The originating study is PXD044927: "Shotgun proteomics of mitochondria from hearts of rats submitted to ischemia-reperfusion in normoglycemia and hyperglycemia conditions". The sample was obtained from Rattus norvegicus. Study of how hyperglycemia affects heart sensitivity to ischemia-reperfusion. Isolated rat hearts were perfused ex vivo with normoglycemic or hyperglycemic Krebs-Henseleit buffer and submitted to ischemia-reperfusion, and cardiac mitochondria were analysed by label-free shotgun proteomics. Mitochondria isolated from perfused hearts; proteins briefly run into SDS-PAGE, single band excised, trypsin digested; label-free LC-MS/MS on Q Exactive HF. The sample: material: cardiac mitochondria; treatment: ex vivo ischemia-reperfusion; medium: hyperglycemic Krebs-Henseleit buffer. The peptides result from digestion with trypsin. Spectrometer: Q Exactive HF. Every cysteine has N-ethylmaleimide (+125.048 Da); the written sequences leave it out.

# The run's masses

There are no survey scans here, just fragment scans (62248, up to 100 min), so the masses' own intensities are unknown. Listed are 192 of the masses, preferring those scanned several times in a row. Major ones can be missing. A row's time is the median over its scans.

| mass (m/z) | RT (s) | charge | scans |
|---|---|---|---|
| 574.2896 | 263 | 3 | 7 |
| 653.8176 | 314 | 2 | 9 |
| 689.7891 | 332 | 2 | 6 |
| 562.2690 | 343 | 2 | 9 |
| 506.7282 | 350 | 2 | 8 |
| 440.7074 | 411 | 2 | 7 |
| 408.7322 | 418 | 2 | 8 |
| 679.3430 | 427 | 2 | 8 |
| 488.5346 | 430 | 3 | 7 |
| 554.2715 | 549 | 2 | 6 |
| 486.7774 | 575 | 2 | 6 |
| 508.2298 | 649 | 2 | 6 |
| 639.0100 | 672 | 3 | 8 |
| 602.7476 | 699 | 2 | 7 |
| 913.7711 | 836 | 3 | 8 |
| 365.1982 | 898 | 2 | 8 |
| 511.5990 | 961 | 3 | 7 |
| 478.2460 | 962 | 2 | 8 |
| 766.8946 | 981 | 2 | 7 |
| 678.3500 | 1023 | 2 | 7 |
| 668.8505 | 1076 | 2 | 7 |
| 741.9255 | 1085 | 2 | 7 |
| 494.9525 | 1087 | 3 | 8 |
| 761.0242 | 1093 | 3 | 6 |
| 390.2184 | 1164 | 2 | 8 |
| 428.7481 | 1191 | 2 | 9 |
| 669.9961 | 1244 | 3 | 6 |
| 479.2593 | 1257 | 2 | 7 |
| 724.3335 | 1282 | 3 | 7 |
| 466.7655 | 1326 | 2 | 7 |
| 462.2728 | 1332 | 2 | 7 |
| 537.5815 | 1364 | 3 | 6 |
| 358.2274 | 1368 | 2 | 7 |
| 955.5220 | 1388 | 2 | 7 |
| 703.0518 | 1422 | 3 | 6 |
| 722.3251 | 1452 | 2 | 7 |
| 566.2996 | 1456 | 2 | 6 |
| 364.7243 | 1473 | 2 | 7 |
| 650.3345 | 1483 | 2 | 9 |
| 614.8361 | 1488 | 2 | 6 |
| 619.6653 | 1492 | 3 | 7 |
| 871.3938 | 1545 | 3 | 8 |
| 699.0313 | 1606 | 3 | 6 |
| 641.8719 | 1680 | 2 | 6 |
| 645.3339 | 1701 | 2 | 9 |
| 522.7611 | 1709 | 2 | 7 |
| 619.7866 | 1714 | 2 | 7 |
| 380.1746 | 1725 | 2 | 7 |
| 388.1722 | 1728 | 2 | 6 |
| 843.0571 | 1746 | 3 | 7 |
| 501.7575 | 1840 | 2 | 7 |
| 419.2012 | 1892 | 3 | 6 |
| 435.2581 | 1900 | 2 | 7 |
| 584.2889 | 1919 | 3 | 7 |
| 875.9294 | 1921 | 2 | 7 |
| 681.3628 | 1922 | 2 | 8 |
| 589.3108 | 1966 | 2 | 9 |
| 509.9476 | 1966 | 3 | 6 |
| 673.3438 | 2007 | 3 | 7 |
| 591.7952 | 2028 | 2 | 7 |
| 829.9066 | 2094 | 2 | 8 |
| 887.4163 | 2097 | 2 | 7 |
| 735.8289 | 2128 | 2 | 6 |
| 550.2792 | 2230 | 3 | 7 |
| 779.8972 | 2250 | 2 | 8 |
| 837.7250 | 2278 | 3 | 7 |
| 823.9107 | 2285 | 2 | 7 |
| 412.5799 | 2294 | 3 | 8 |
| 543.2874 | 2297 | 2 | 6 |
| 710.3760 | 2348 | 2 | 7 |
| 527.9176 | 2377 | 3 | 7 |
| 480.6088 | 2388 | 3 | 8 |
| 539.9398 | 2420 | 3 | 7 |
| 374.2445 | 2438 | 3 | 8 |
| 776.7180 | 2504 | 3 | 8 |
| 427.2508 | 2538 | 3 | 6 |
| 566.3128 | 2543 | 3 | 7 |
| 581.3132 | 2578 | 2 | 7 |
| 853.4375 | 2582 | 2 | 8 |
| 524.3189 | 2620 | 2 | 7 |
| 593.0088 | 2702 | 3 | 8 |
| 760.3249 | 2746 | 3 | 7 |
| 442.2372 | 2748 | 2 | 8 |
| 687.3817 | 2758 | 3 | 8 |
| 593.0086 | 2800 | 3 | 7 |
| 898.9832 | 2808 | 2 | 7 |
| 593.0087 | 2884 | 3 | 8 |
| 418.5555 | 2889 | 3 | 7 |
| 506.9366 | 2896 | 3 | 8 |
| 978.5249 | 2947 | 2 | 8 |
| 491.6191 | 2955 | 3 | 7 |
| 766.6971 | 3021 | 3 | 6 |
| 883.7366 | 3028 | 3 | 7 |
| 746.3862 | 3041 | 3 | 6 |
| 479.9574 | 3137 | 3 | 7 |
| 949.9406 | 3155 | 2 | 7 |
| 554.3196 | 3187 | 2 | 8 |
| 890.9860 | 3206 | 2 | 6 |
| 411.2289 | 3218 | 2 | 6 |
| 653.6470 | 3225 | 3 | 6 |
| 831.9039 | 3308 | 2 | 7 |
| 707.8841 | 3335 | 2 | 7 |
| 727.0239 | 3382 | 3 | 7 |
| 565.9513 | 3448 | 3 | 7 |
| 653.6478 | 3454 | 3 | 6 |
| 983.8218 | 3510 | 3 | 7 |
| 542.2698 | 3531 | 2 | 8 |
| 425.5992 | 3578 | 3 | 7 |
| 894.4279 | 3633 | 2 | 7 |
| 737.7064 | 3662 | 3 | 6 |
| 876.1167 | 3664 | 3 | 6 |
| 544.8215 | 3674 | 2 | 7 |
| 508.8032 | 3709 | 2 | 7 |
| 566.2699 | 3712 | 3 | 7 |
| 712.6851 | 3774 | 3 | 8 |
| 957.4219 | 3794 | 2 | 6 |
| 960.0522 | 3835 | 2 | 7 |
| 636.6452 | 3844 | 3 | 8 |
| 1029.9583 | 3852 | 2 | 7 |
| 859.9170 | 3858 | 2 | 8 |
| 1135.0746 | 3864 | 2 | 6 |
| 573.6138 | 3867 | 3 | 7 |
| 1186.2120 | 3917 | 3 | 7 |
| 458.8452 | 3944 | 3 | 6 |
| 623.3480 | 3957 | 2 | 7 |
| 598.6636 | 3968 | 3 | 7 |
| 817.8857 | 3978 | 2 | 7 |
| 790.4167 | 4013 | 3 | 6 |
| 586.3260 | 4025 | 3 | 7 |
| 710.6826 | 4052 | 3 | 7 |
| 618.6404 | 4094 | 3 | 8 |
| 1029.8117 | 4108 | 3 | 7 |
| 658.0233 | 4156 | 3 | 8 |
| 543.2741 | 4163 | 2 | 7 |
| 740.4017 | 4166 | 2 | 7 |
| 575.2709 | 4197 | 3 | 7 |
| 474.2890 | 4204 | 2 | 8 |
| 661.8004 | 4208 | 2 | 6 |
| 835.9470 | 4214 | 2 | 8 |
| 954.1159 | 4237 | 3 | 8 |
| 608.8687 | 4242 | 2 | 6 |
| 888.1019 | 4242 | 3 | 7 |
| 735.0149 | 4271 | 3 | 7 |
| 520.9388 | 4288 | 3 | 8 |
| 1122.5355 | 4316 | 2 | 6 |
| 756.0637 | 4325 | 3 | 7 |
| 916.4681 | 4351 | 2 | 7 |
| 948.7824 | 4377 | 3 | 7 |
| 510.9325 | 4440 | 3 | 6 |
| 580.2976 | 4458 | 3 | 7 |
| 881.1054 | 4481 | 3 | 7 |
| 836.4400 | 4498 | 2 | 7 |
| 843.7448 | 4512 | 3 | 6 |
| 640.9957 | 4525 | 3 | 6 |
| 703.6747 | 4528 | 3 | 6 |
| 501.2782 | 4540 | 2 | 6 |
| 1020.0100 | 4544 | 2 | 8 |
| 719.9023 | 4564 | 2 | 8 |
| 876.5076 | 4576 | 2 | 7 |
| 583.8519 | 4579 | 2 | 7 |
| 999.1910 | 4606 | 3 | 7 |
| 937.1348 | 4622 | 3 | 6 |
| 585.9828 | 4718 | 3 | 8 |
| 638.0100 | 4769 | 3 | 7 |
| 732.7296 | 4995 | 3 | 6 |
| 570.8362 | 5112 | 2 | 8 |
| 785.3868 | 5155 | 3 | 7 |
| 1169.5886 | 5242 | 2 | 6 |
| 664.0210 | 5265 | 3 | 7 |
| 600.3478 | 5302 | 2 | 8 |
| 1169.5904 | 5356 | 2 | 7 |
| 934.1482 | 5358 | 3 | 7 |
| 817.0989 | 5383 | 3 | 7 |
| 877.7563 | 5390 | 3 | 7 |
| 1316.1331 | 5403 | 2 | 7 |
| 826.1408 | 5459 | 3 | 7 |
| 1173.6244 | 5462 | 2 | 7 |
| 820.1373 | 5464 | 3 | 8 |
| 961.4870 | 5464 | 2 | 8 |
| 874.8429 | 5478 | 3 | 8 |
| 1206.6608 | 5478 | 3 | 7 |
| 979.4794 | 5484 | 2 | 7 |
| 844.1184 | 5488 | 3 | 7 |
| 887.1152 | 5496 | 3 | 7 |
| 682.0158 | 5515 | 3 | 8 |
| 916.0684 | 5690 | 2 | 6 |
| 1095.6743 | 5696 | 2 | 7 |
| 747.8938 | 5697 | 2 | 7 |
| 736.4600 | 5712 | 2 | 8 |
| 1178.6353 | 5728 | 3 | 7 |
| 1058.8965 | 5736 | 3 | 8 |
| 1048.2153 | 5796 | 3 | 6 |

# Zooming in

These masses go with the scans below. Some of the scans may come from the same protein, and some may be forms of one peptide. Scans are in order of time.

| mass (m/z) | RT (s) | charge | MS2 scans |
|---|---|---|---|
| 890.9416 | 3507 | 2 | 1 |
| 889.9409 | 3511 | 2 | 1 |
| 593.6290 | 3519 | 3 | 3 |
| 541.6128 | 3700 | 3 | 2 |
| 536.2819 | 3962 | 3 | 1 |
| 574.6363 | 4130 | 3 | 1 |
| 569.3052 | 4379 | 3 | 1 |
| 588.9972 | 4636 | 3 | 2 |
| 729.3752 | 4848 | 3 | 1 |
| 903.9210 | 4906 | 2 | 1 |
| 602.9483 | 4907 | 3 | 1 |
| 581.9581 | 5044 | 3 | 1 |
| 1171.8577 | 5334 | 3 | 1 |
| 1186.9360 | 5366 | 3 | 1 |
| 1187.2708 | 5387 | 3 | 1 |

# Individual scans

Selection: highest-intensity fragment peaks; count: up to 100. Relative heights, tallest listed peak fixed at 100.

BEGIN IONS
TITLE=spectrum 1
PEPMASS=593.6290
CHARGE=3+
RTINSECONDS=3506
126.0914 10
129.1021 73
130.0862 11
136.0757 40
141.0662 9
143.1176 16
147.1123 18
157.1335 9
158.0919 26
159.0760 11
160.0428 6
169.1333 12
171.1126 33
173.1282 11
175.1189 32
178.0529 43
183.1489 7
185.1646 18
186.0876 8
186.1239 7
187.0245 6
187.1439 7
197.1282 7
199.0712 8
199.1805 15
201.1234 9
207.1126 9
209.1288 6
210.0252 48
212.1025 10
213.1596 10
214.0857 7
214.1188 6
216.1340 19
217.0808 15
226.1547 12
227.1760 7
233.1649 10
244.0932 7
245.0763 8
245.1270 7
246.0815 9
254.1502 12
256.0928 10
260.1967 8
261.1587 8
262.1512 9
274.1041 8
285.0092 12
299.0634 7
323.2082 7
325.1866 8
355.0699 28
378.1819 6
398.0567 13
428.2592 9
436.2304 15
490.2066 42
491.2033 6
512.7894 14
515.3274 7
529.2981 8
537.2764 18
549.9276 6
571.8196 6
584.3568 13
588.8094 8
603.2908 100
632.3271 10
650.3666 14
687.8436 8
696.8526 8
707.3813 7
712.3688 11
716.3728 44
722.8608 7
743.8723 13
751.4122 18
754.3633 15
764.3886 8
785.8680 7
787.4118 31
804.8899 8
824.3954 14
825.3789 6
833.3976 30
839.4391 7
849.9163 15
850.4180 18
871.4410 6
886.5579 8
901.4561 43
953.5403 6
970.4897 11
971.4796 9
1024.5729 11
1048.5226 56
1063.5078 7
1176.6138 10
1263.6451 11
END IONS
What it could be: {"LGTDESKFNAILCSR": "99%"}
Protein: Annexin (Anxa11, F7FLB7)
Assigned peaks:
| m/z | ion |
|---|---|
| 143.1176 | a2+ |
| 158.0919 | y1-NH3+ |
| 171.1126 | b2+ |
| 175.1189 | y1+ |
| 245.1270 | y2-NH3+ |
| 254.1502 | b3-H2O+ |
| 256.0928 | int GTD-H2O |
| 262.1512 | y2+ |
| 274.1041 | int GTD |
| 490.2066 | y3+ |
| 603.2908 | y4+ |
| 632.3271 | y10++ |
| 687.8436 | y11-H2O++ |
| 696.8526 | y11++ |
| 716.3728 | y5+ |
| 754.3633 | y12++ |
| 787.4118 | y6+ |
| 804.8899 | y13++ |
| 824.3954 | y14-H2O++ |
| 833.3976 | y14++ |
| 901.4561 | y7+ |
| 1048.5226 | y8+ |
| 1063.5078 | b10+ |
| 1176.6138 | y9+ |
| 1263.6451 | y10+ |

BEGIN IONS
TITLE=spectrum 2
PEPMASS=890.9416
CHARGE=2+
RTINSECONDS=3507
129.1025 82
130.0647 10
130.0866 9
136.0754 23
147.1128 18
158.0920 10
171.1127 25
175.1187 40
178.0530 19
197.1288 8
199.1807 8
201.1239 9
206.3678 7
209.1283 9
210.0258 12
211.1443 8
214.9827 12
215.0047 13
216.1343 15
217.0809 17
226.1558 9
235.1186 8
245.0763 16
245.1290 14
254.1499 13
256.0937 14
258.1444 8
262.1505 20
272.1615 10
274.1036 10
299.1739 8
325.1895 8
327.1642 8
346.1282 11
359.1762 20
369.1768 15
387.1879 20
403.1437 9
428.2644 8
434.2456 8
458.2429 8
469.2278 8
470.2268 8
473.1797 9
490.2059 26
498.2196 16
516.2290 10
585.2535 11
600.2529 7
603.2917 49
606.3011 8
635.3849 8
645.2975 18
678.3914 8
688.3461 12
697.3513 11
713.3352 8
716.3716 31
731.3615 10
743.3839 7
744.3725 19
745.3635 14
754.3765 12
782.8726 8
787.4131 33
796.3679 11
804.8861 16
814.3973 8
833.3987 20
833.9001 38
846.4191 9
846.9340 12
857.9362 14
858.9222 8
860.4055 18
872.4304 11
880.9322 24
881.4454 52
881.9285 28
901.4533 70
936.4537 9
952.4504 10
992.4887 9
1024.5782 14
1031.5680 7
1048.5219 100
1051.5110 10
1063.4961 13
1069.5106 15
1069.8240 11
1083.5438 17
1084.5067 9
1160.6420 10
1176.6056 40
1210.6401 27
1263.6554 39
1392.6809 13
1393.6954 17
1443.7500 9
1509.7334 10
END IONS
What it could be: {"LGTDESKFNAILCSR picked at isotope +2": "99%"}
Protein: Annexin (Anxa11, F7FLB7)
Assigned peaks:
| m/z | ion |
|---|---|
| 158.0920 | y1-NH3+ |
| 171.1127 | b2+ |
| 175.1187 | y1+ |
| 216.1343 | int SK |
| 217.0809 | int TD |
| 245.0763 | int DE |
| 254.1499 | b3-H2O+ |
| 256.0937 | int GTD-H2O |
| 262.1505 | y2+ |
| 272.1615 | b3+ |
| 274.1036 | int GTD |
| 369.1768 | b4-H2O+ |
| 387.1879 | b4+ |
| 403.1437 | int GTDE |
| 473.1797 | y3-NH3+ |
| 490.2059 | y3+ |
| 498.2196 | b5-H2O+ |
| 516.2290 | b5+ |
| 585.2535 | b6-H2O+ |
| 603.2917 | y4+ |
| 688.3461 | y11-NH3++ |
| 713.3352 | b7-H2O+ |
| 716.3716 | y5+ |
| 731.3615 | b7+ |
| 745.3635 | y12-H2O++ |
| 787.4131 | y6+ |
| 796.3679 | y13-NH3++ |
| 804.8861 | y13++ |
| 833.3987 | y14++ |
| 833.9001 | y14++ iso1 |
| 860.4055 | b8-H2O+ |
| 880.9322 | precursor-H2O++ |
| 901.4533 | y7+ |
| 1048.5219 | y8+ |
| 1063.4961 | b10+ |
| 1263.6554 | y10+ |
| 1392.6809 | y11+ |
| 1393.6954 | y11+ iso1 |

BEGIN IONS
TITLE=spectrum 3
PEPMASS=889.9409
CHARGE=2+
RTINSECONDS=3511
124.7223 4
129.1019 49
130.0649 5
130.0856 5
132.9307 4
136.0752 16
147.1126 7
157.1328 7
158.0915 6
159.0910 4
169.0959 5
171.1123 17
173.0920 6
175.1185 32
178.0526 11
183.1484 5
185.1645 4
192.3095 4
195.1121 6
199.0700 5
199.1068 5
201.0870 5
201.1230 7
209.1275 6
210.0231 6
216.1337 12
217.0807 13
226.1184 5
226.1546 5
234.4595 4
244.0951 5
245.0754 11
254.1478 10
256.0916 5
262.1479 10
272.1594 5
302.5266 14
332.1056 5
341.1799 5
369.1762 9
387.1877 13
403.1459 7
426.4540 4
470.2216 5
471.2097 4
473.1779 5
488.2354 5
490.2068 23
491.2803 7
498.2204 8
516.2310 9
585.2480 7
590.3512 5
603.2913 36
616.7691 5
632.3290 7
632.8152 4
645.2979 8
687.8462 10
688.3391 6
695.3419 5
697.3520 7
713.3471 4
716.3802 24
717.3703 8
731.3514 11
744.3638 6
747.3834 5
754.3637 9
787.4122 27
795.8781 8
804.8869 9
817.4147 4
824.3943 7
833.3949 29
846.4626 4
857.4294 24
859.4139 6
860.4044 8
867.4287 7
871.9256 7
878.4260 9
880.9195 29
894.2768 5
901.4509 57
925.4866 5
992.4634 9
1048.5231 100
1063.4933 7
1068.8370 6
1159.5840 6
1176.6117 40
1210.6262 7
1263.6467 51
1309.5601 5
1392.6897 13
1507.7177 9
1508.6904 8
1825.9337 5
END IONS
The same neutral mass as scan 1, at another charge and at about the same time. Recurring here: that scan's y6+, y7+, y8+, y10+, y10++, y12++, y13++ and y14++.
What it could be: {"LGTDESKFNAILCSR": "99%"}
Protein: Annexin (Anxa11, F7FLB7)
Assigned peaks:
| m/z | ion |
|---|---|
| 158.0915 | y1-NH3+ |
| 171.1123 | b2+ |
| 175.1185 | y1+ |
| 199.0700 | int TD-H2O |
| 216.1337 | int SK |
| 217.0807 | int TD |
| 245.0754 | int DE |
| 254.1478 | b3-H2O+ |
| 262.1479 | y2+ |
| 272.1594 | b3+ |
| 332.1056 | int DES |
| 369.1762 | b4-H2O+ |
| 387.1877 | b4+ |
| 403.1459 | int GTDE |
| 473.1779 | y3-NH3+ |
| 488.2354 | a5+ |
| 490.2068 | y3+ |
| 498.2204 | b5-H2O+ |
| 516.2310 | b5+ |
| 585.2480 | b6-H2O+ |
| 603.2913 | y4+ |
| 632.3290 | y10++ |
| 687.8462 | y11-H2O++ |
| 688.3391 | y11-NH3++ |
| 713.3471 | b7-H2O+ |
| 716.3802 | y5+ |
| 731.3514 | b7+ |
| 754.3637 | y12++ |
| 787.4122 | y6+ |
| 795.8781 | y13-H2O++ |
| 804.8869 | y13++ |
| 824.3943 | y14-H2O++ |
| 833.3949 | y14++ |
| 860.4044 | b8-H2O+ |
| 878.4260 | b8+ |
| 901.4509 | y7+ |
| 992.4634 | b9+ |
| 1048.5231 | y8+ |
| 1063.4933 | b10+ |
| 1263.6467 | y10+ |
| 1392.6897 | y11+ |
| 1507.7177 | y12+ |

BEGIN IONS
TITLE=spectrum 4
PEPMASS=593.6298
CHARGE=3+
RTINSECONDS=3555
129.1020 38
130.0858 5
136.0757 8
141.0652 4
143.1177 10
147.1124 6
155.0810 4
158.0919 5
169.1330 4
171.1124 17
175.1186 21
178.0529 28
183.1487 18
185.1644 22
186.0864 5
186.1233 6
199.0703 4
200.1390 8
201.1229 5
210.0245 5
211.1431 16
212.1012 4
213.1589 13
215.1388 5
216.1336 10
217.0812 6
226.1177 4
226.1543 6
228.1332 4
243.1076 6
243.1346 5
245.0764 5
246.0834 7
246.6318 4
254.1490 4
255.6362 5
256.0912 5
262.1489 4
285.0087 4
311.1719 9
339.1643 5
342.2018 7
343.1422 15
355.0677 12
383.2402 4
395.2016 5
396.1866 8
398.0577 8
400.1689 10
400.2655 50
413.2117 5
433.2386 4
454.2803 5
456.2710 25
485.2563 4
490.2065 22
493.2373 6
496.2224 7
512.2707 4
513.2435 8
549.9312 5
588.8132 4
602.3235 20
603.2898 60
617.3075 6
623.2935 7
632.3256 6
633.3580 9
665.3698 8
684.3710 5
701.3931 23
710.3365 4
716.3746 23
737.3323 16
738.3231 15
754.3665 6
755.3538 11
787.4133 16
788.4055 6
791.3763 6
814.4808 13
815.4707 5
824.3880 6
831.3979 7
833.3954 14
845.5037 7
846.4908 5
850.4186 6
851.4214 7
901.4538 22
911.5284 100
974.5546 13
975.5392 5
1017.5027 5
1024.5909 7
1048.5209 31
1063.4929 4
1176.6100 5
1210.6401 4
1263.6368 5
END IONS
Same neutral mass as scan 3, at another charge. The peaks in common include scan 3's y5+, y6+, y7+, y8+, y10+, y10++, y12++ and y14++.
What it could be: {"LGTDESKFNAILCSR": "99%"}
Protein: Annexin (Anxa11, F7FLB7)
Assigned peaks:
| m/z | ion |
|---|---|
| 143.1177 | a2+ |
| 158.0919 | y1-NH3+ |
| 171.1124 | b2+ |
| 175.1186 | y1+ |
| 254.1490 | b3-H2O+ |
| 262.1489 | y2+ |
| 490.2065 | y3+ |
| 588.8132 | y9++ |
| 603.2898 | y4+ |
| 632.3256 | y10++ |
| 716.3746 | y5+ |
| 754.3665 | y12++ |
| 787.4133 | y6+ |
| 824.3880 | y14-H2O++ |
| 833.3954 | y14++ |
| 901.4538 | y7+ |
| 1048.5209 | y8+ |
| 1063.4929 | b10+ |
| 1263.6368 | y10+ |

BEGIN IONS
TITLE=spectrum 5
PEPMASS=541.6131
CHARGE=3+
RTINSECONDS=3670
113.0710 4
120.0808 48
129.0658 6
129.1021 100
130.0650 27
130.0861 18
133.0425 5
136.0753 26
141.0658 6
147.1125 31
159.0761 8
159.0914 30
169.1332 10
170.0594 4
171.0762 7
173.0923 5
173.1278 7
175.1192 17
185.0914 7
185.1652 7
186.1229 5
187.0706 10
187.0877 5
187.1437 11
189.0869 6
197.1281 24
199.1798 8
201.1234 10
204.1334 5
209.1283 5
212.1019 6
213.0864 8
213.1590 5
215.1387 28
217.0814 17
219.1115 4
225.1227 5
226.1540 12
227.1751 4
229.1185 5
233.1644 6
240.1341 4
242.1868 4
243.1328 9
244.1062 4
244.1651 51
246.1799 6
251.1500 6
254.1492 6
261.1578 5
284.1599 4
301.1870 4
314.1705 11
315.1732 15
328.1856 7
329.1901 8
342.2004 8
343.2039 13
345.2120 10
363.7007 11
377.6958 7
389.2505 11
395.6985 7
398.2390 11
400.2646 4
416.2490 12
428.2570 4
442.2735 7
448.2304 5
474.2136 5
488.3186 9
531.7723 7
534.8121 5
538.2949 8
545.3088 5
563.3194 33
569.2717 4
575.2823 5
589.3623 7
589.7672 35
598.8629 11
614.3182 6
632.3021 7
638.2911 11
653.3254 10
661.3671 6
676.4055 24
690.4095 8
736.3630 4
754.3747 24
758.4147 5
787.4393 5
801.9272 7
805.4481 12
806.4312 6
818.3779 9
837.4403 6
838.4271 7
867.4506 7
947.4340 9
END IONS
What it could be: {"M[Oxidation]GKLEGWELFATPK": "99%"}
Protein: NADH dehydrogenase [ubiquinone] 1 alpha subcomplex subunit 11 (Ndufa11, Q80W89)
Assigned peaks:
| m/z | ion |
|---|---|
| 120.0808 | immonium F |
| 129.1021 | y1-H2O+ |
| 130.0861 | y1-NH3+ |
| 141.0658 | b2-CH4SO+ |
| 147.1125 | y1+ |
| 159.0914 | immonium W |
| 226.1540 | y2-H2O+ |
| 244.1651 | y2+ |
| 328.1856 | y3-NH3+ |
| 345.2120 | y3+ |
| 398.2390 | y4-H2O+ |
| 416.2490 | y4+ |
| 474.2136 | b8++ |
| 545.3088 | y5-H2O+ |
| 563.3194 | y5+ |
| 575.2823 | b5+ |
| 632.3021 | b6+ |
| 676.4055 | y6+ |
| 787.4393 | y7-H2O+ |
| 805.4481 | y7+ |
| 818.3779 | b7+ |
| 947.4340 | b8+ |

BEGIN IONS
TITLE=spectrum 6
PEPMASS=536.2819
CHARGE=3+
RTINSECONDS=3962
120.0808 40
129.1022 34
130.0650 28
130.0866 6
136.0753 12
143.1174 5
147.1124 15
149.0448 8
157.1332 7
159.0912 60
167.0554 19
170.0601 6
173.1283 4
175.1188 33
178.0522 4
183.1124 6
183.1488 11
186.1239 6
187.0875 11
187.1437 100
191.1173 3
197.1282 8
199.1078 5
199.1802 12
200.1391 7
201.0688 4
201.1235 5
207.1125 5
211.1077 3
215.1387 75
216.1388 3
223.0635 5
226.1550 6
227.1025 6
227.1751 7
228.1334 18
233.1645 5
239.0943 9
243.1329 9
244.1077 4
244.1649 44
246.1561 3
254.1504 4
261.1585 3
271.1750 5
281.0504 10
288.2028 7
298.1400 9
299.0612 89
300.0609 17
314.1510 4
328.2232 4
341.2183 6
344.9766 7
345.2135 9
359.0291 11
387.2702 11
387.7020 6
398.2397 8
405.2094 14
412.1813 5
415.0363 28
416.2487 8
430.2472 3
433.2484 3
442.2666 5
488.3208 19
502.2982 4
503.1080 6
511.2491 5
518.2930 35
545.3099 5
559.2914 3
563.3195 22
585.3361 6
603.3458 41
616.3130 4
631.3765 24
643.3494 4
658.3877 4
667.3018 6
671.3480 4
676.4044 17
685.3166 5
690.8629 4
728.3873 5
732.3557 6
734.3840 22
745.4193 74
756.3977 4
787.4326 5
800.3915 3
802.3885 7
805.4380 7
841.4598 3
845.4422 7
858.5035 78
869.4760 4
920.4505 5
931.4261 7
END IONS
Against scan 5, the neutral mass is about 15.99 Da lighter. Recurring here: scan 5's y1+, y2+, y3+, y4+, y5+, y6+ and y7+. Moved by the same mass: that scan's b5+ to 559.2914, b6+ to 616.3130, b7+ to 802.3885, b8+ to 931.4261.
What it could be: {"MGKLEGWELFATPK": "99%"}
Protein: NADH dehydrogenase [ubiquinone] 1 alpha subcomplex subunit 11 (Ndufa11, Q80W89)
Assigned peaks:
| m/z | ion |
|---|---|
| 120.0808 | immonium F |
| 129.1022 | y1-H2O+ |
| 130.0866 | y1-NH3+ |
| 147.1124 | y1+ |
| 159.0912 | immonium W |
| 207.1125 | b4-NH3++ |
| 226.1550 | y2-H2O+ |
| 244.1649 | y2+ |
| 345.2135 | y3+ |
| 398.2397 | y4-H2O+ |
| 416.2487 | y4+ |
| 430.2472 | b4+ |
| 545.3099 | y5-H2O+ |
| 559.2914 | b5+ |
| 563.3195 | y5+ |
| 616.3130 | b6+ |
| 658.3877 | y6-H2O+ |
| 676.4044 | y6+ |
| 787.4326 | y7-H2O+ |
| 802.3885 | b7+ |
| 805.4380 | y7+ |
| 931.4261 | b8+ |

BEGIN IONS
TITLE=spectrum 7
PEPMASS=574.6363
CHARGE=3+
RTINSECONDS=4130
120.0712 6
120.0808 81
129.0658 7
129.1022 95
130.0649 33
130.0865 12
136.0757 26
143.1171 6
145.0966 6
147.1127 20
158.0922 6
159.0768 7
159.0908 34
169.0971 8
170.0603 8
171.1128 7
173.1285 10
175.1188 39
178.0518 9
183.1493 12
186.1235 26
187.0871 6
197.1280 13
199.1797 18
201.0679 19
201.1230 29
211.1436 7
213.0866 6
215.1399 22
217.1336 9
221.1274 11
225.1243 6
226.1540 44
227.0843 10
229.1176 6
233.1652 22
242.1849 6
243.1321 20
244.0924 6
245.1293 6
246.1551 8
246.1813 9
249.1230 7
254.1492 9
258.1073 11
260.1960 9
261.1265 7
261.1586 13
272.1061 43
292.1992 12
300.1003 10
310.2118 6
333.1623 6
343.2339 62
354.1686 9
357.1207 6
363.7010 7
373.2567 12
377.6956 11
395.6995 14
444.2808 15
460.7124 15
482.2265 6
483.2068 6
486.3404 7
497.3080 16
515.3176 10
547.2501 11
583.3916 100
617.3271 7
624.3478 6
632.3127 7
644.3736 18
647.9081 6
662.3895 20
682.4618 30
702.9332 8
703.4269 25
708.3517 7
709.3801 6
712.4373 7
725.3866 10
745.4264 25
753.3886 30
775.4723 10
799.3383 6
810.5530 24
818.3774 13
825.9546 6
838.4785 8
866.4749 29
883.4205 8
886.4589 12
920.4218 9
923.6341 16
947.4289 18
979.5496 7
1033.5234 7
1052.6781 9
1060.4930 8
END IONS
Compared with scan 5, this peptide measures about 99.07 Da heavier. Shared peaks include scan 5's b6+, b7+ and b8+. Shifted by that mass: scan 5's y1+ to 246.1813 (y2+ here), y2+ to 343.2339 (y3+ here), y3+ to 444.2808 (y4+ here), y4+ to 515.3176 (y5+ here), y5+ to 662.3895 (y6+ here).
What it could be: {"M[Oxidation]GKLEGWELFATPKV": "99%"}
Protein: NADH dehydrogenase [ubiquinone] 1 alpha subcomplex subunit 11 (Ndufa11, Q80W89)
Assigned peaks:
| m/z | ion |
|---|---|
| 120.0808 | immonium F |
| 159.0908 | immonium W |
| 246.1813 | y2+ |
| 333.1623 | b3+ |
| 343.2339 | y3+ |
| 444.2808 | y4+ |
| 497.3080 | y5-H2O+ |
| 515.3176 | y5+ |
| 632.3127 | b6+ |
| 644.3736 | y6-H2O+ |
| 662.3895 | y6+ |
| 775.4723 | y7+ |
| 818.3774 | b7+ |
| 947.4289 | b8+ |
Probable co-eluting peptide: ACQELELKVPLVVR [z=3] - y1+ 175.1188, b2+ 300.1003, y3+ 373.2567, y4+ 486.3404, y5+ 583.3916, y6+ 682.4618, y7+ 810.5530, y8+ 923.6341, y9+ 1052.6781

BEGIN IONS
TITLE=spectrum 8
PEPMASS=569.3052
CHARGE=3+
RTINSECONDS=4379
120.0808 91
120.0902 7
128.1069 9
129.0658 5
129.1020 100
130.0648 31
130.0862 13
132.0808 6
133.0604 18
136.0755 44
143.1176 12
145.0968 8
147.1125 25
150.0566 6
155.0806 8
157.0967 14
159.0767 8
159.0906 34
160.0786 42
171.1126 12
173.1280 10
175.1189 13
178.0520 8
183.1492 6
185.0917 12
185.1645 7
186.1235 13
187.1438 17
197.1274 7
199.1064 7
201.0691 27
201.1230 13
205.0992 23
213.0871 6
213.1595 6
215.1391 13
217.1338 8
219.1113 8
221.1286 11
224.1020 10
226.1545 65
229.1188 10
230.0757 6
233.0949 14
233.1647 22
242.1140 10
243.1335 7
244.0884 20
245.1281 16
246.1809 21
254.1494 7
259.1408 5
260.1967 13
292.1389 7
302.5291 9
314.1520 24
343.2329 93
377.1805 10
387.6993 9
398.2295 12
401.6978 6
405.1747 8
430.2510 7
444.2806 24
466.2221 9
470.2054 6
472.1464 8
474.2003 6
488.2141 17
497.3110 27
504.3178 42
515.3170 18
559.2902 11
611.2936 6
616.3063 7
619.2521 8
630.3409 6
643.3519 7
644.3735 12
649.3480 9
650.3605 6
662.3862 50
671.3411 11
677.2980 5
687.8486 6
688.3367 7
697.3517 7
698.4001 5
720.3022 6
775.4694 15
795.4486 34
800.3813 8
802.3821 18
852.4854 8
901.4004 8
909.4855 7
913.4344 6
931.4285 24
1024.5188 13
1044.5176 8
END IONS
Against scan 7, this peptide measures about 15.99 Da lighter. Recurring here: that scan's y2+, y3+, y4+, y5+, y6+ and y7+. Shifted by that mass: that scan's b6+ to 616.3063, b7+ to 802.3821, b8+ to 931.4285.
What it could be: {"MGKLEGWELFATPKV": "99%"}
Protein: NADH dehydrogenase [ubiquinone] 1 alpha subcomplex subunit 11 (Ndufa11, Q80W89)
Assigned peaks:
| m/z | ion |
|---|---|
| 120.0808 | immonium F |
| 159.0906 | immonium W |
| 246.1809 | y2+ |
| 343.2329 | y3+ |
| 401.6978 | b7++ |
| 430.2510 | b4+ |
| 444.2806 | y4+ |
| 466.2221 | b8++ |
| 497.3110 | y5-H2O+ |
| 515.3170 | y5+ |
| 559.2902 | b5+ |
| 616.3063 | b6+ |
| 644.3735 | y6-H2O+ |
| 662.3862 | y6+ |
| 775.4694 | y7+ |
| 802.3821 | b7+ |
| 931.4285 | b8+ |
| 1044.5176 | b9+ |

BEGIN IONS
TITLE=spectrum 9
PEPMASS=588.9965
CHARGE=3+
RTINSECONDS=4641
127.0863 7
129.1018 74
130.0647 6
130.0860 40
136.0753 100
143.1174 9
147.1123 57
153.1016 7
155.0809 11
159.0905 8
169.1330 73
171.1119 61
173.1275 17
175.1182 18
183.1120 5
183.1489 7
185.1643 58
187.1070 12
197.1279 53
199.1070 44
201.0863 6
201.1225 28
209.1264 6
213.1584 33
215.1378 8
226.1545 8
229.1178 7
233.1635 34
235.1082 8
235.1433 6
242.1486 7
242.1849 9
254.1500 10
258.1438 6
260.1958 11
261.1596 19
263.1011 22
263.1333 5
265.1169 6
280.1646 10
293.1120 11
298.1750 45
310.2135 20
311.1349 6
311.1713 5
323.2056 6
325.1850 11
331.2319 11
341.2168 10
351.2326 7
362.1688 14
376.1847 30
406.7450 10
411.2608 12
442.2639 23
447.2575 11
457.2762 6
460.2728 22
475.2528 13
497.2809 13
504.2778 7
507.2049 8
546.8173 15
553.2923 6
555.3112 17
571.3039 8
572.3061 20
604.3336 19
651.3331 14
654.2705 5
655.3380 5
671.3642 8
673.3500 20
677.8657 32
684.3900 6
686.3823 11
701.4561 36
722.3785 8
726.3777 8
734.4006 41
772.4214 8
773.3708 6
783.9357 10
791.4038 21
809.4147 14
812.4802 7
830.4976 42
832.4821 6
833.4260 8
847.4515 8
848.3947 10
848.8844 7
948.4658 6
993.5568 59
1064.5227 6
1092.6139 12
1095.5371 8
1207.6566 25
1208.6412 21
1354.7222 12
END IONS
What it could be: {"TPVLFDVYEIKEAIK": "99%"}
Protein: Annexin (Anxa11, F7FLB7)
Assigned peaks:
| m/z | ion |
|---|---|
| 129.1018 | y1-H2O+ |
| 130.0860 | y1-NH3+ |
| 136.0753 | immonium Y |
| 147.1123 | y1+ |
| 169.1330 | int PV-CO |
| 171.1119 | a2+ |
| 185.1643 | int VL-CO |
| 197.1279 | int PV |
| 199.1070 | b2+ |
| 201.0863 | int EA |
| 213.1584 | int VL |
| 233.1635 | int LF-CO |
| 235.1082 | int FD-CO |
| 242.1849 | y2-H2O+ |
| 258.1438 | int KE |
| 260.1958 | y2+ |
| 261.1596 | int LF |
| 263.1011 | int FD |
| 265.1169 | int YE-CO |
| 280.1646 | b3-H2O+ |
| 293.1120 | int YE |
| 298.1750 | b3+ |
| 310.2135 | int PVL |
| 331.2319 | y3+ |
| 351.2326 | y6++ |
| 362.1688 | int FDV |
| 376.1847 | int LFD |
| 406.7450 | y7-H2O++ |
| 411.2608 | b4+ |
| 442.2639 | y4-H2O+ |
| 457.2762 | int PVLF |
| 460.2728 | y4+ |
| 475.2528 | int VLFD |
| 497.2809 | y8++ |
| 507.2049 | int DVYE |
| 546.8173 | y9++ |
| 555.3112 | y14+++ |
| 572.3061 | int PVLFD |
| 604.3336 | y10++ |
| 655.3380 | b6-H2O+ |
| 673.3500 | b6+ |
| 677.8657 | y11++ |
| 701.4561 | y6+ |
| 734.4006 | y12++ |
| 772.4214 | b7+ |
| 783.9357 | y13++ |
| 812.4802 | y7-H2O+ |
| 830.4976 | y7+ |
| 832.4821 | y14++ |
| 993.5568 | y8+ |
| 1064.5227 | b9+ |
| 1092.6139 | y9+ |
| 1207.6566 | y10+ |
| 1354.7222 | y11+ |

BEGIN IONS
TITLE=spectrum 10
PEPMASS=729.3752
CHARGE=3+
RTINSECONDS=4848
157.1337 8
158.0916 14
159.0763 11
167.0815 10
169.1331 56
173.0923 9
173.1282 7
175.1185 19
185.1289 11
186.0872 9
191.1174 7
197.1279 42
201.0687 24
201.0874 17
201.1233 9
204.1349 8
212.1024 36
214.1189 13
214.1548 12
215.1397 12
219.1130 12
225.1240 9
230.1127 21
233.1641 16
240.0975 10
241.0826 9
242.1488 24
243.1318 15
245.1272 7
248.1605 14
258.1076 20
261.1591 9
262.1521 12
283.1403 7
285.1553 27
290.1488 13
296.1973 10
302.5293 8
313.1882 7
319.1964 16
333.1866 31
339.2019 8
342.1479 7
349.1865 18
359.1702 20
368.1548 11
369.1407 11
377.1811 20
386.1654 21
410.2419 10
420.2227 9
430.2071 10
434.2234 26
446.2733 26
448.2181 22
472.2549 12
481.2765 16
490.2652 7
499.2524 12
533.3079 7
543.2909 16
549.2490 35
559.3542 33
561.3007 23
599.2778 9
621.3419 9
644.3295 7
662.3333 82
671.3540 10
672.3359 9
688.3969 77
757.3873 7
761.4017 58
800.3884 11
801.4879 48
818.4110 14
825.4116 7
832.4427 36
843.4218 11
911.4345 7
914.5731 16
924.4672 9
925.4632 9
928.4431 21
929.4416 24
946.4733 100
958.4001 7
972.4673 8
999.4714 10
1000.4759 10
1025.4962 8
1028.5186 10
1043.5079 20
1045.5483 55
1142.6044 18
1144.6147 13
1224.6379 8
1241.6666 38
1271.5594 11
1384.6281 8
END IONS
What it could be: {"EAIKGAGTDEACLIEILASR picked at isotope +1": "99%"}
Protein: Annexin (Anxa11, F7FLB7)
Assigned peaks:
| m/z | ion |
|---|---|
| 158.0916 | y1-NH3+ |
| 173.0923 | a2+ |
| 175.1185 | y1+ |
| 186.0872 | int GAG |
| 201.0874 | b2+ |
| 212.1024 | int AGT-H2O |
| 230.1127 | int AGT |
| 245.1272 | y2-NH3+ |
| 262.1521 | y2+ |
| 333.1866 | y3+ |
| 446.2733 | y4+ |
| 481.2765 | b5-H2O+ |
| 559.3542 | y5+ |
| 688.3969 | y6+ |
| 801.4879 | y7+ |
| 825.4116 | b9-H2O+ |
| 843.4218 | b9+ |
| 914.5731 | y8+ |
| 972.4673 | b10+ |
| 1025.4962 | b11-H2O+ |
| 1043.5079 | b11+ |
| 1142.6044 | y9+ |
| 1271.5594 | b12+ |
| 1384.6281 | b13+ |

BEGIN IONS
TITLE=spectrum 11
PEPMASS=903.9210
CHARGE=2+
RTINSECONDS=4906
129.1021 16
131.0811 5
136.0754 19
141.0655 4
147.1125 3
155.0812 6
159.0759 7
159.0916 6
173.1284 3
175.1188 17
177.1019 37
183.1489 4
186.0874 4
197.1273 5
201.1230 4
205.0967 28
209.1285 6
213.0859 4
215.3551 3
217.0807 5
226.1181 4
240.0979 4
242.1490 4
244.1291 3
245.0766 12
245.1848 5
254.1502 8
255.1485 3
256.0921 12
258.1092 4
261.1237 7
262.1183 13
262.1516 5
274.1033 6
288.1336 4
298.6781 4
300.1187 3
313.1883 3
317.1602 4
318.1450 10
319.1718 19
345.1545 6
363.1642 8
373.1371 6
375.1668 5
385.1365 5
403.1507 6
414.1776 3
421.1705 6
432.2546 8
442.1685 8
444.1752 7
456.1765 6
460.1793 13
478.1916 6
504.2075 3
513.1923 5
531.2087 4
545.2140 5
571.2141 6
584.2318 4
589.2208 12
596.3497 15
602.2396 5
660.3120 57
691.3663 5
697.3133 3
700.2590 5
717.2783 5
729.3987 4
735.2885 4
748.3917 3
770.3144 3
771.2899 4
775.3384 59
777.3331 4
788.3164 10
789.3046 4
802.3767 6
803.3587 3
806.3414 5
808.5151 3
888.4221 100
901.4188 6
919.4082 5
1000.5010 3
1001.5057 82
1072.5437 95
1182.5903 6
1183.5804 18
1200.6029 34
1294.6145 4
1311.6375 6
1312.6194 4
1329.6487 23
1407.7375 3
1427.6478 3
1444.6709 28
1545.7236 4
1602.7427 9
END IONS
What it could be: {"GFGTDEQAIIDCLGSR": "99%"}
Protein: Annexin (Anxa11, F7FLB7)
Assigned peaks:
| m/z | ion |
|---|---|
| 131.0811 | int GT-CO |
| 141.0655 | int GT-H2O |
| 159.0759 | int GT |
| 175.1188 | y1+ |
| 177.1019 | a2+ |
| 205.0967 | b2+ |
| 217.0807 | int TD |
| 240.0979 | int EQ-H2O |
| 245.0766 | int DE |
| 256.0921 | int GTD-H2O |
| 258.1092 | int EQ |
| 262.1183 | b3+ |
| 262.1516 | y2+ |
| 274.1033 | int GTD |
| 313.1883 | int QAI |
| 319.1718 | y3+ |
| 345.1545 | b4-H2O+ |
| 363.1642 | b4+ |
| 373.1371 | int DEQ |
| 421.1705 | int FGTD |
| 432.2546 | y4+ |
| 444.1752 | int DEQA |
| 460.1793 | b5-H2O+ |
| 478.1916 | b5+ |
| 589.2208 | b6-H2O+ |
| 660.3120 | y5+ |
| 717.2783 | b7-H2O+ |
| 735.2885 | b7+ |
| 775.3384 | y6+ |
| 788.3164 | b8-H2O+ |
| 789.3046 | b8-NH3+ |
| 888.4221 | y7+ |
| 919.4082 | b9+ |
| 1001.5057 | y8+ |
| 1072.5437 | y9+ |
| 1182.5903 | y10-H2O+ |
| 1183.5804 | y10-NH3+ |
| 1200.6029 | y10+ |
| 1311.6375 | y11-H2O+ |
| 1312.6194 | y11-NH3+ |
| 1329.6487 | y11+ |
| 1427.6478 | y12-NH3+ |
| 1444.6709 | y12+ |
| 1545.7236 | y13+ |
| 1602.7427 | y14+ |

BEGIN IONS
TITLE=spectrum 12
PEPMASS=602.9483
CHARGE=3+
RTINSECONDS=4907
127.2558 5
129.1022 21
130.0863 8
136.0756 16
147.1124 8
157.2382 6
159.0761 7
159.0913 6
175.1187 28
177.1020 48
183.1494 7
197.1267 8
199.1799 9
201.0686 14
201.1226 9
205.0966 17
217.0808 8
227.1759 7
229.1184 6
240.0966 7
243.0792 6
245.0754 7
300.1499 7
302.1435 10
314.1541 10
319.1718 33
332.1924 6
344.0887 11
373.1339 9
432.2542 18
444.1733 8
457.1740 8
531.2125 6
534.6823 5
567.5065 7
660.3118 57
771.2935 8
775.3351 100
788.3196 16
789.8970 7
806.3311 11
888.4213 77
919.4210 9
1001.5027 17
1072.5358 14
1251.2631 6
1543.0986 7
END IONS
The same neutral mass as scan 11, in a different charge state and at about the same time. Shared peaks include scan 11's y1+, y3+, y4+, y5+, y6+, y7+, y8+ and y9+.
What it could be: {"GFGTDEQAIIDCLGSR": "99%"}
Protein: Annexin (Anxa11, F7FLB7)
Assigned peaks:
| m/z | ion |
|---|---|
| 159.0761 | int GT |
| 175.1187 | y1+ |
| 177.1020 | a2+ |
| 199.1799 | int II-CO |
| 201.1226 | int ID-CO |
| 205.0966 | b2+ |
| 217.0808 | int TD |
| 227.1759 | int II |
| 229.1184 | int ID |
| 245.0754 | int DE |
| 302.1435 | y3-NH3+ |
| 319.1718 | y3+ |
| 344.0887 | int DC |
| 373.1339 | int DEQ |
| 432.2542 | y4+ |
| 444.1733 | int DEQA |
| 457.1740 | int IDC |
| 660.3118 | y5+ |
| 775.3351 | y6+ |
| 788.3196 | b8-H2O+ |
| 806.3311 | b8+ |
| 888.4213 | y7+ |
| 919.4210 | b9+ |
| 1001.5027 | y8+ |
| 1072.5358 | y9+ |

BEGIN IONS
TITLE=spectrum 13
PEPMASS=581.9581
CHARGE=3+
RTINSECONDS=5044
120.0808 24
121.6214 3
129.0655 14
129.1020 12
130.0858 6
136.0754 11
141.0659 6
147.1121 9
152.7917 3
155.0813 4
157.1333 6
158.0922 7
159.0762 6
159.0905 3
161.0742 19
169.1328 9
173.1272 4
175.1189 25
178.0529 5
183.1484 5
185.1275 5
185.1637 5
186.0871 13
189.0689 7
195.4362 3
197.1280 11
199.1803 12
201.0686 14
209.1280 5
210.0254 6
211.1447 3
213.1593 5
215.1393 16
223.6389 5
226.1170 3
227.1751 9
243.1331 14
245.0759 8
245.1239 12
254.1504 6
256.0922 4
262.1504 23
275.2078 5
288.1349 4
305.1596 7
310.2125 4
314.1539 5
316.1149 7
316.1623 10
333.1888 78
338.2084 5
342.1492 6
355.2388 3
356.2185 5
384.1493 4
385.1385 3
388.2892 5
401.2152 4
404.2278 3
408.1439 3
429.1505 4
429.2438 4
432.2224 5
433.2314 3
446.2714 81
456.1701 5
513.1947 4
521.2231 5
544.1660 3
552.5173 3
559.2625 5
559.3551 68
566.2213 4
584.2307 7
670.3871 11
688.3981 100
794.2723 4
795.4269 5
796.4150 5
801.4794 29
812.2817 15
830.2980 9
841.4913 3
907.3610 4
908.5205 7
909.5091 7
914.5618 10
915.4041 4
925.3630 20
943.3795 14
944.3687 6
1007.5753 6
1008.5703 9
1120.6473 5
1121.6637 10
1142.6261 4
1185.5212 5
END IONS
What it could be: {"GAGTDEACLIEILASR": "99%"}
Protein: Annexin (Anxa11, F7FLB7)
Assigned peaks:
| m/z | ion |
|---|---|
| 129.0655 | b2+ |
| 141.0659 | int GT-H2O |
| 157.1333 | int LA-CO |
| 158.0922 | a3+ |
| 159.0762 | int GT |
| 175.1189 | y1+ |
| 185.1275 | int LA |
| 186.0871 | b3+ |
| 199.1803 | int LI-CO |
| 215.1393 | int IE-CO |
| 223.6389 | y4++ |
| 227.1751 | int LI |
| 243.1331 | int IE |
| 245.0759 | int DE |
| 245.1239 | y2-NH3+ |
| 262.1504 | y2+ |
| 314.1539 | int CL-CO |
| 316.1149 | int DEA |
| 316.1623 | y3-NH3+ |
| 333.1888 | y3+ |
| 338.2084 | int LIE-H2O |
| 342.1492 | int CL |
| 356.2185 | int LIE |
| 384.1493 | b5-H2O+ |
| 429.2438 | y4-NH3+ |
| 446.2714 | y4+ |
| 513.1947 | b6-H2O+ |
| 544.1660 | int DEAC |
| 559.3551 | y5+ |
| 584.2307 | b7-H2O+ |
| 670.3871 | y6-H2O+ |
| 688.3981 | y6+ |
| 801.4794 | y7+ |
| 812.2817 | b8-H2O+ |
| 830.2980 | b8+ |
| 914.5618 | y8+ |
| 925.3630 | b9-H2O+ |
| 943.3795 | b9+ |
| 1142.6261 | y9+ |

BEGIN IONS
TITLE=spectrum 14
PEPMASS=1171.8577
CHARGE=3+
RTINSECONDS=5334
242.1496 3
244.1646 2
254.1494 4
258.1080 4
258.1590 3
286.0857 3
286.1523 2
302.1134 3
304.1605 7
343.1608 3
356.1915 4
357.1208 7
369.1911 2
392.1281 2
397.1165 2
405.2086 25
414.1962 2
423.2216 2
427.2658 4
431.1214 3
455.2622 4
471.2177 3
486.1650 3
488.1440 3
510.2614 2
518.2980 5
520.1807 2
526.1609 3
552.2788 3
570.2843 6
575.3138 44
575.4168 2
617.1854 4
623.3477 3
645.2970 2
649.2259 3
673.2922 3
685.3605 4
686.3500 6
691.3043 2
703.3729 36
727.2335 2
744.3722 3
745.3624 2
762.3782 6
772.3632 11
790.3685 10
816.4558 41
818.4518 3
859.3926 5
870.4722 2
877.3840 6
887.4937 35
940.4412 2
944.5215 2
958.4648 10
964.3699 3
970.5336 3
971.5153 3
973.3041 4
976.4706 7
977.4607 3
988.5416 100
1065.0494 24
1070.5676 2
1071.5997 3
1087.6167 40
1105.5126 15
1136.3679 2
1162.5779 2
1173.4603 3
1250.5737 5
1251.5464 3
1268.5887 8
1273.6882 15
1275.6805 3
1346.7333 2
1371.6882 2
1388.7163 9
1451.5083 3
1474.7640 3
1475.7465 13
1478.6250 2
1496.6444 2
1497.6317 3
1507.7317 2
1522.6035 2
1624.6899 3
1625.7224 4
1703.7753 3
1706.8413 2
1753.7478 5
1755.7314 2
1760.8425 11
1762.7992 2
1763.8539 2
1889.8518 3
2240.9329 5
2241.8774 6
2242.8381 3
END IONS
What it could be: {"VGAGGLDGYSVEYCQEGCSDWVTALQGLTER": "75%"}
Assigned peaks:
| m/z | ion |
|---|---|
| 242.1496 | int LQ |
| 258.1080 | int QE |
| 286.0857 | int GC |
| 286.1523 | y2-H2O+ |
| 302.1134 | int DW |
| 304.1605 | y2+ |
| 343.1608 | int GGLD |
| 357.1208 | int CQ |
| 392.1281 | int YC |
| 405.2086 | y3+ |
| 427.2658 | a6+ |
| 431.1214 | int CSD |
| 455.2622 | b6+ |
| 486.1650 | int CQE |
| 488.1440 | int GCSD |
| 518.2980 | y4+ |
| 552.2788 | b7-H2O+ |
| 570.2843 | b7+ |
| 575.3138 | y5+ |
| 649.2259 | int EYCQ |
| 685.3605 | y6-H2O+ |
| 686.3500 | y6-NH3+ |
| 703.3729 | y6+ |
| 762.3782 | a9+ |
| 772.3632 | b9-H2O+ |
| 790.3685 | b9+ |
| 816.4558 | y7+ |
| 859.3926 | b10-H2O+ |
| 870.4722 | y8-NH3+ |
| 887.4937 | y8+ |
| 958.4648 | b11-H2O+ |
| 970.5336 | y9-H2O+ |
| 971.5153 | y9-NH3+ |
| 976.4706 | b11+ |
| 988.5416 | y9+ |
| 1087.6167 | y10+ |
| 1105.5126 | b12+ |
| 1250.5737 | b13-H2O+ |
| 1268.5887 | b13+ |
| 1273.6882 | y11+ |
| 1371.6882 | y12-NH3+ |
| 1388.7163 | y12+ |
| 1475.7465 | y13+ |
| 1478.6250 | b14-H2O+ |
| 1496.6444 | b14+ |
| 1624.6899 | b15+ |
| 1753.7478 | b16+ |
| 1760.8425 | y15+ |
| 1889.8518 | y16+ |

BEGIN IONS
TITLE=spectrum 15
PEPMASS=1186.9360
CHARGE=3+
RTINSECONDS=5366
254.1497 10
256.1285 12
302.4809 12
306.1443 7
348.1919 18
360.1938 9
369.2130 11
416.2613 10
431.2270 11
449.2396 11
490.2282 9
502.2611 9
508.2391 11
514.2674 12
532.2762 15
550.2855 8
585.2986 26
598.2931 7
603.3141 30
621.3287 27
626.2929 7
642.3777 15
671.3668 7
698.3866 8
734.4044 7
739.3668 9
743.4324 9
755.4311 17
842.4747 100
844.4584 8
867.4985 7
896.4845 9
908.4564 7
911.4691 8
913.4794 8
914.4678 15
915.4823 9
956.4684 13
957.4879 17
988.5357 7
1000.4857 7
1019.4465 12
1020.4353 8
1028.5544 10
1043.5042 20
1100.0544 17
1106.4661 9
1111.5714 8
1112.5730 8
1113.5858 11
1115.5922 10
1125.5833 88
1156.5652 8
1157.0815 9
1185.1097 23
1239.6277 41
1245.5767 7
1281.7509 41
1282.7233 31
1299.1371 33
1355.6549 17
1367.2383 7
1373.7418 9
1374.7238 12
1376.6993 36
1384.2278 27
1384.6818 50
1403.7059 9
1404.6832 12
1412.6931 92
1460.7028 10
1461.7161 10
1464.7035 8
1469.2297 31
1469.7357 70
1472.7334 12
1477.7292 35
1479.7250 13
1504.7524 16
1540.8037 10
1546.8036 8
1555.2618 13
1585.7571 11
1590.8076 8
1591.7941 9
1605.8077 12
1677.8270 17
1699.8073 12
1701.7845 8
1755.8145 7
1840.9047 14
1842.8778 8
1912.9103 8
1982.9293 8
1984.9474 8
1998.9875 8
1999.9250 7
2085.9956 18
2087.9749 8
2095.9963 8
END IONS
What it could be: {"AYITTALGGLCGLISSAYSITHNPADSPLEAVAR picked at isotope +1": "99%"}
Protein: NADH dehydrogenase [ubiquinone] 1 alpha subcomplex subunit 11 (Ndufa11, Q80W89)
Assigned peaks:
| m/z | ion |
|---|---|
| 348.1919 | b3+ |
| 369.2130 | y7-H2O++ |
| 416.2613 | y4+ |
| 431.2270 | b4-H2O+ |
| 449.2396 | b4+ |
| 532.2762 | b5-H2O+ |
| 550.2855 | b5+ |
| 603.3141 | b6-H2O+ |
| 621.3287 | b6+ |
| 734.4044 | b7+ |
| 739.3668 | y14++ |
| 755.4311 | y7+ |
| 842.4747 | y8+ |
| 956.4684 | y18++ |
| 957.4879 | y9+ |
| 1028.5544 | y10+ |
| 1043.5042 | y20++ |
| 1100.0544 | y21++ |
| 1125.5833 | y11+ |
| 1185.1097 | y23++ |
| 1239.6277 | y12+ |
| 1299.1371 | y24++ |
| 1355.6549 | y25++ |
| 1376.6993 | y13+ |
| 1403.7059 | y27-H2O++ |
| 1412.6931 | y27++ |
| 1460.7028 | y14-NH3+ |
| 1461.7161 | y14-NH3+ iso1 |
| 1469.2297 | y28++ |
| 1469.7357 | y28++ iso1 |
| 1477.7292 | y14+ |
| 1504.7524 | y29++ |
| 1555.2618 | y30++ |
| 1590.8076 | y15+ |
| 1605.8077 | y31++ |
| 1677.8270 | y16+ |
| 1840.9047 | y17+ |
| 1998.9875 | y19+ |
| 2085.9956 | y20+ |

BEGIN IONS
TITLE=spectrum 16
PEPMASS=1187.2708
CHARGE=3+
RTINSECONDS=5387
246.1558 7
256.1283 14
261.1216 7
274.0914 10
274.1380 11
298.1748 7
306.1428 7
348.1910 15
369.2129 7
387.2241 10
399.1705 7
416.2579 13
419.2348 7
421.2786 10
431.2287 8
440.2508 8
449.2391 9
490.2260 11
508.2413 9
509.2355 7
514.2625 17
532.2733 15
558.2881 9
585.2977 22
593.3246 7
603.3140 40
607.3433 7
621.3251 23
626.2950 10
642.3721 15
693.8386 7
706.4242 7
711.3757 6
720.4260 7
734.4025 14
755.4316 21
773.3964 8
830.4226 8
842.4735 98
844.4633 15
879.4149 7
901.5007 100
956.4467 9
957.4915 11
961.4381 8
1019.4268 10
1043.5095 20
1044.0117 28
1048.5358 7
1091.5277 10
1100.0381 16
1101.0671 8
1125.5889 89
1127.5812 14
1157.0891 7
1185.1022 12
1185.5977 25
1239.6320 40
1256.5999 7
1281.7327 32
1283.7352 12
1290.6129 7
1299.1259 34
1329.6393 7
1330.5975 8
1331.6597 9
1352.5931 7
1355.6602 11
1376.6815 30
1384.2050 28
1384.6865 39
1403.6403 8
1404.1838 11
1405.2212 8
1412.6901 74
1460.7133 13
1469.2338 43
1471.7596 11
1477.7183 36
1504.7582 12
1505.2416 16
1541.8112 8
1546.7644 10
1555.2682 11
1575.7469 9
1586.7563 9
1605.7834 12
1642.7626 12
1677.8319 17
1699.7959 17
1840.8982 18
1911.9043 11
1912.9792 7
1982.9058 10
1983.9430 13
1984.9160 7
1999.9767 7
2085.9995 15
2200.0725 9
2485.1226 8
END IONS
What it could be: {"AYITTALGGLCGLISSAYSITHNPADSPLEAVAR picked at isotope +2": "99%"}
Protein: NADH dehydrogenase [ubiquinone] 1 alpha subcomplex subunit 11 (Ndufa11, Q80W89)
Assigned peaks:
| m/z | ion |
|---|---|
| 246.1558 | y2+ |
| 256.1283 | int TTA-H2O |
| 274.1380 | int TTA |
| 298.1748 | int SPL |
| 348.1910 | b3+ |
| 369.2129 | y7-H2O++ |
| 387.2241 | int ITTA |
| 416.2579 | y4+ |
| 431.2287 | b4-H2O+ |
| 449.2391 | b4+ |
| 532.2733 | b5-H2O+ |
| 593.3246 | a6+ |
| 603.3140 | b6-H2O+ |
| 621.3251 | b6+ |
| 734.4025 | b7+ |
| 755.4316 | y7+ |
| 830.4226 | y16-H2O++ |
| 842.4735 | y8+ |
| 957.4915 | y9+ |
| 1043.5095 | y20++ |
| 1044.0117 | y20++ iso1 |
| 1091.5277 | y21-NH3++ |
| 1100.0381 | y21++ |
| 1125.5889 | y11+ |
| 1185.1022 | y23++ |
| 1185.5977 | y23++ iso1 |
| 1239.6320 | y12+ |
| 1256.5999 | b24-H2O++ |
| 1290.6129 | y24-NH3++ |
| 1299.1259 | y24++ |
| 1355.6602 | y25++ |
| 1376.6815 | y13+ |
| 1384.2050 | y26++ |
| 1404.1838 | y27-NH3++ |
| 1412.6901 | y27++ |
| 1460.7133 | y14-NH3+ |
| 1469.2338 | y28++ |
| 1477.7183 | y14+ |
| 1504.7582 | y29++ |
| 1541.8112 | b15-H2O+ |
| 1546.7644 | y30-NH3++ |
| 1555.2682 | y30++ |
| 1605.7834 | y31++ |
| 1677.8319 | y16+ |
| 1840.8982 | y17+ |
| 1911.9043 | y18+ |
| 2085.9995 | y20+ |

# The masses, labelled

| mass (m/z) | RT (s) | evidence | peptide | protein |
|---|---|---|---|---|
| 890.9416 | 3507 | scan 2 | LGTDESKFNAILCSR picked at isotope +2 | Anxa11 |
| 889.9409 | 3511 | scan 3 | LGTDESKFNAILCSR | Anxa11 |
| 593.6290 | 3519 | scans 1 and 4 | LGTDESKFNAILCSR | Anxa11 |
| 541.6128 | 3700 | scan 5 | M[Oxidation]GKLEGWELFATPK | Ndufa11 |
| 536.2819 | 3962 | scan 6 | MGKLEGWELFATPK | Ndufa11 |
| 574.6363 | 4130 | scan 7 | M[Oxidation]GKLEGWELFATPKV | Ndufa11 |
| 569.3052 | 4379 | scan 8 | MGKLEGWELFATPKV | Ndufa11 |
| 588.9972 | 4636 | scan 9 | TPVLFDVYEIKEAIK | Anxa11 |
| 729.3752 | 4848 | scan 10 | EAIKGAGTDEACLIEILASR picked at isotope +1 | Anxa11 |
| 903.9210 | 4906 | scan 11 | GFGTDEQAIIDCLGSR | Anxa11 |
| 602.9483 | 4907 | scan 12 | GFGTDEQAIIDCLGSR | Anxa11 |
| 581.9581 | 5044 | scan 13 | GAGTDEACLIEILASR | Anxa11 |
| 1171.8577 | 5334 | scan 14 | VGAGGLDGYSVEYCQEGCSDWVTALQGLTER (uncertain) | - |
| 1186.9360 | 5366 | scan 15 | AYITTALGGLCGLISSAYSITHNPADSPLEAVAR picked at isotope +1 | Ndufa11 |
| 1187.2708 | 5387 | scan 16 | AYITTALGGLCGLISSAYSITHNPADSPLEAVAR picked at isotope +2 | Ndufa11 |

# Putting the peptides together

- Scans 1, 2, 3, 4, 9, 10, 11, 12 and 13: 5 peptides of Annexin (Anxa11, F7FLB7). These scans cover residues 316-331, 373-403 and 473-487 of its 606 residues.
- Scans 5, 6, 7, 8, 15 and 16: 3 peptides of NADH dehydrogenase [ubiquinone] 1 alpha subcomplex subunit 11 (Ndufa11, Q80W89). These scans cover residues 22-55 and 127-141 of its 141 residues.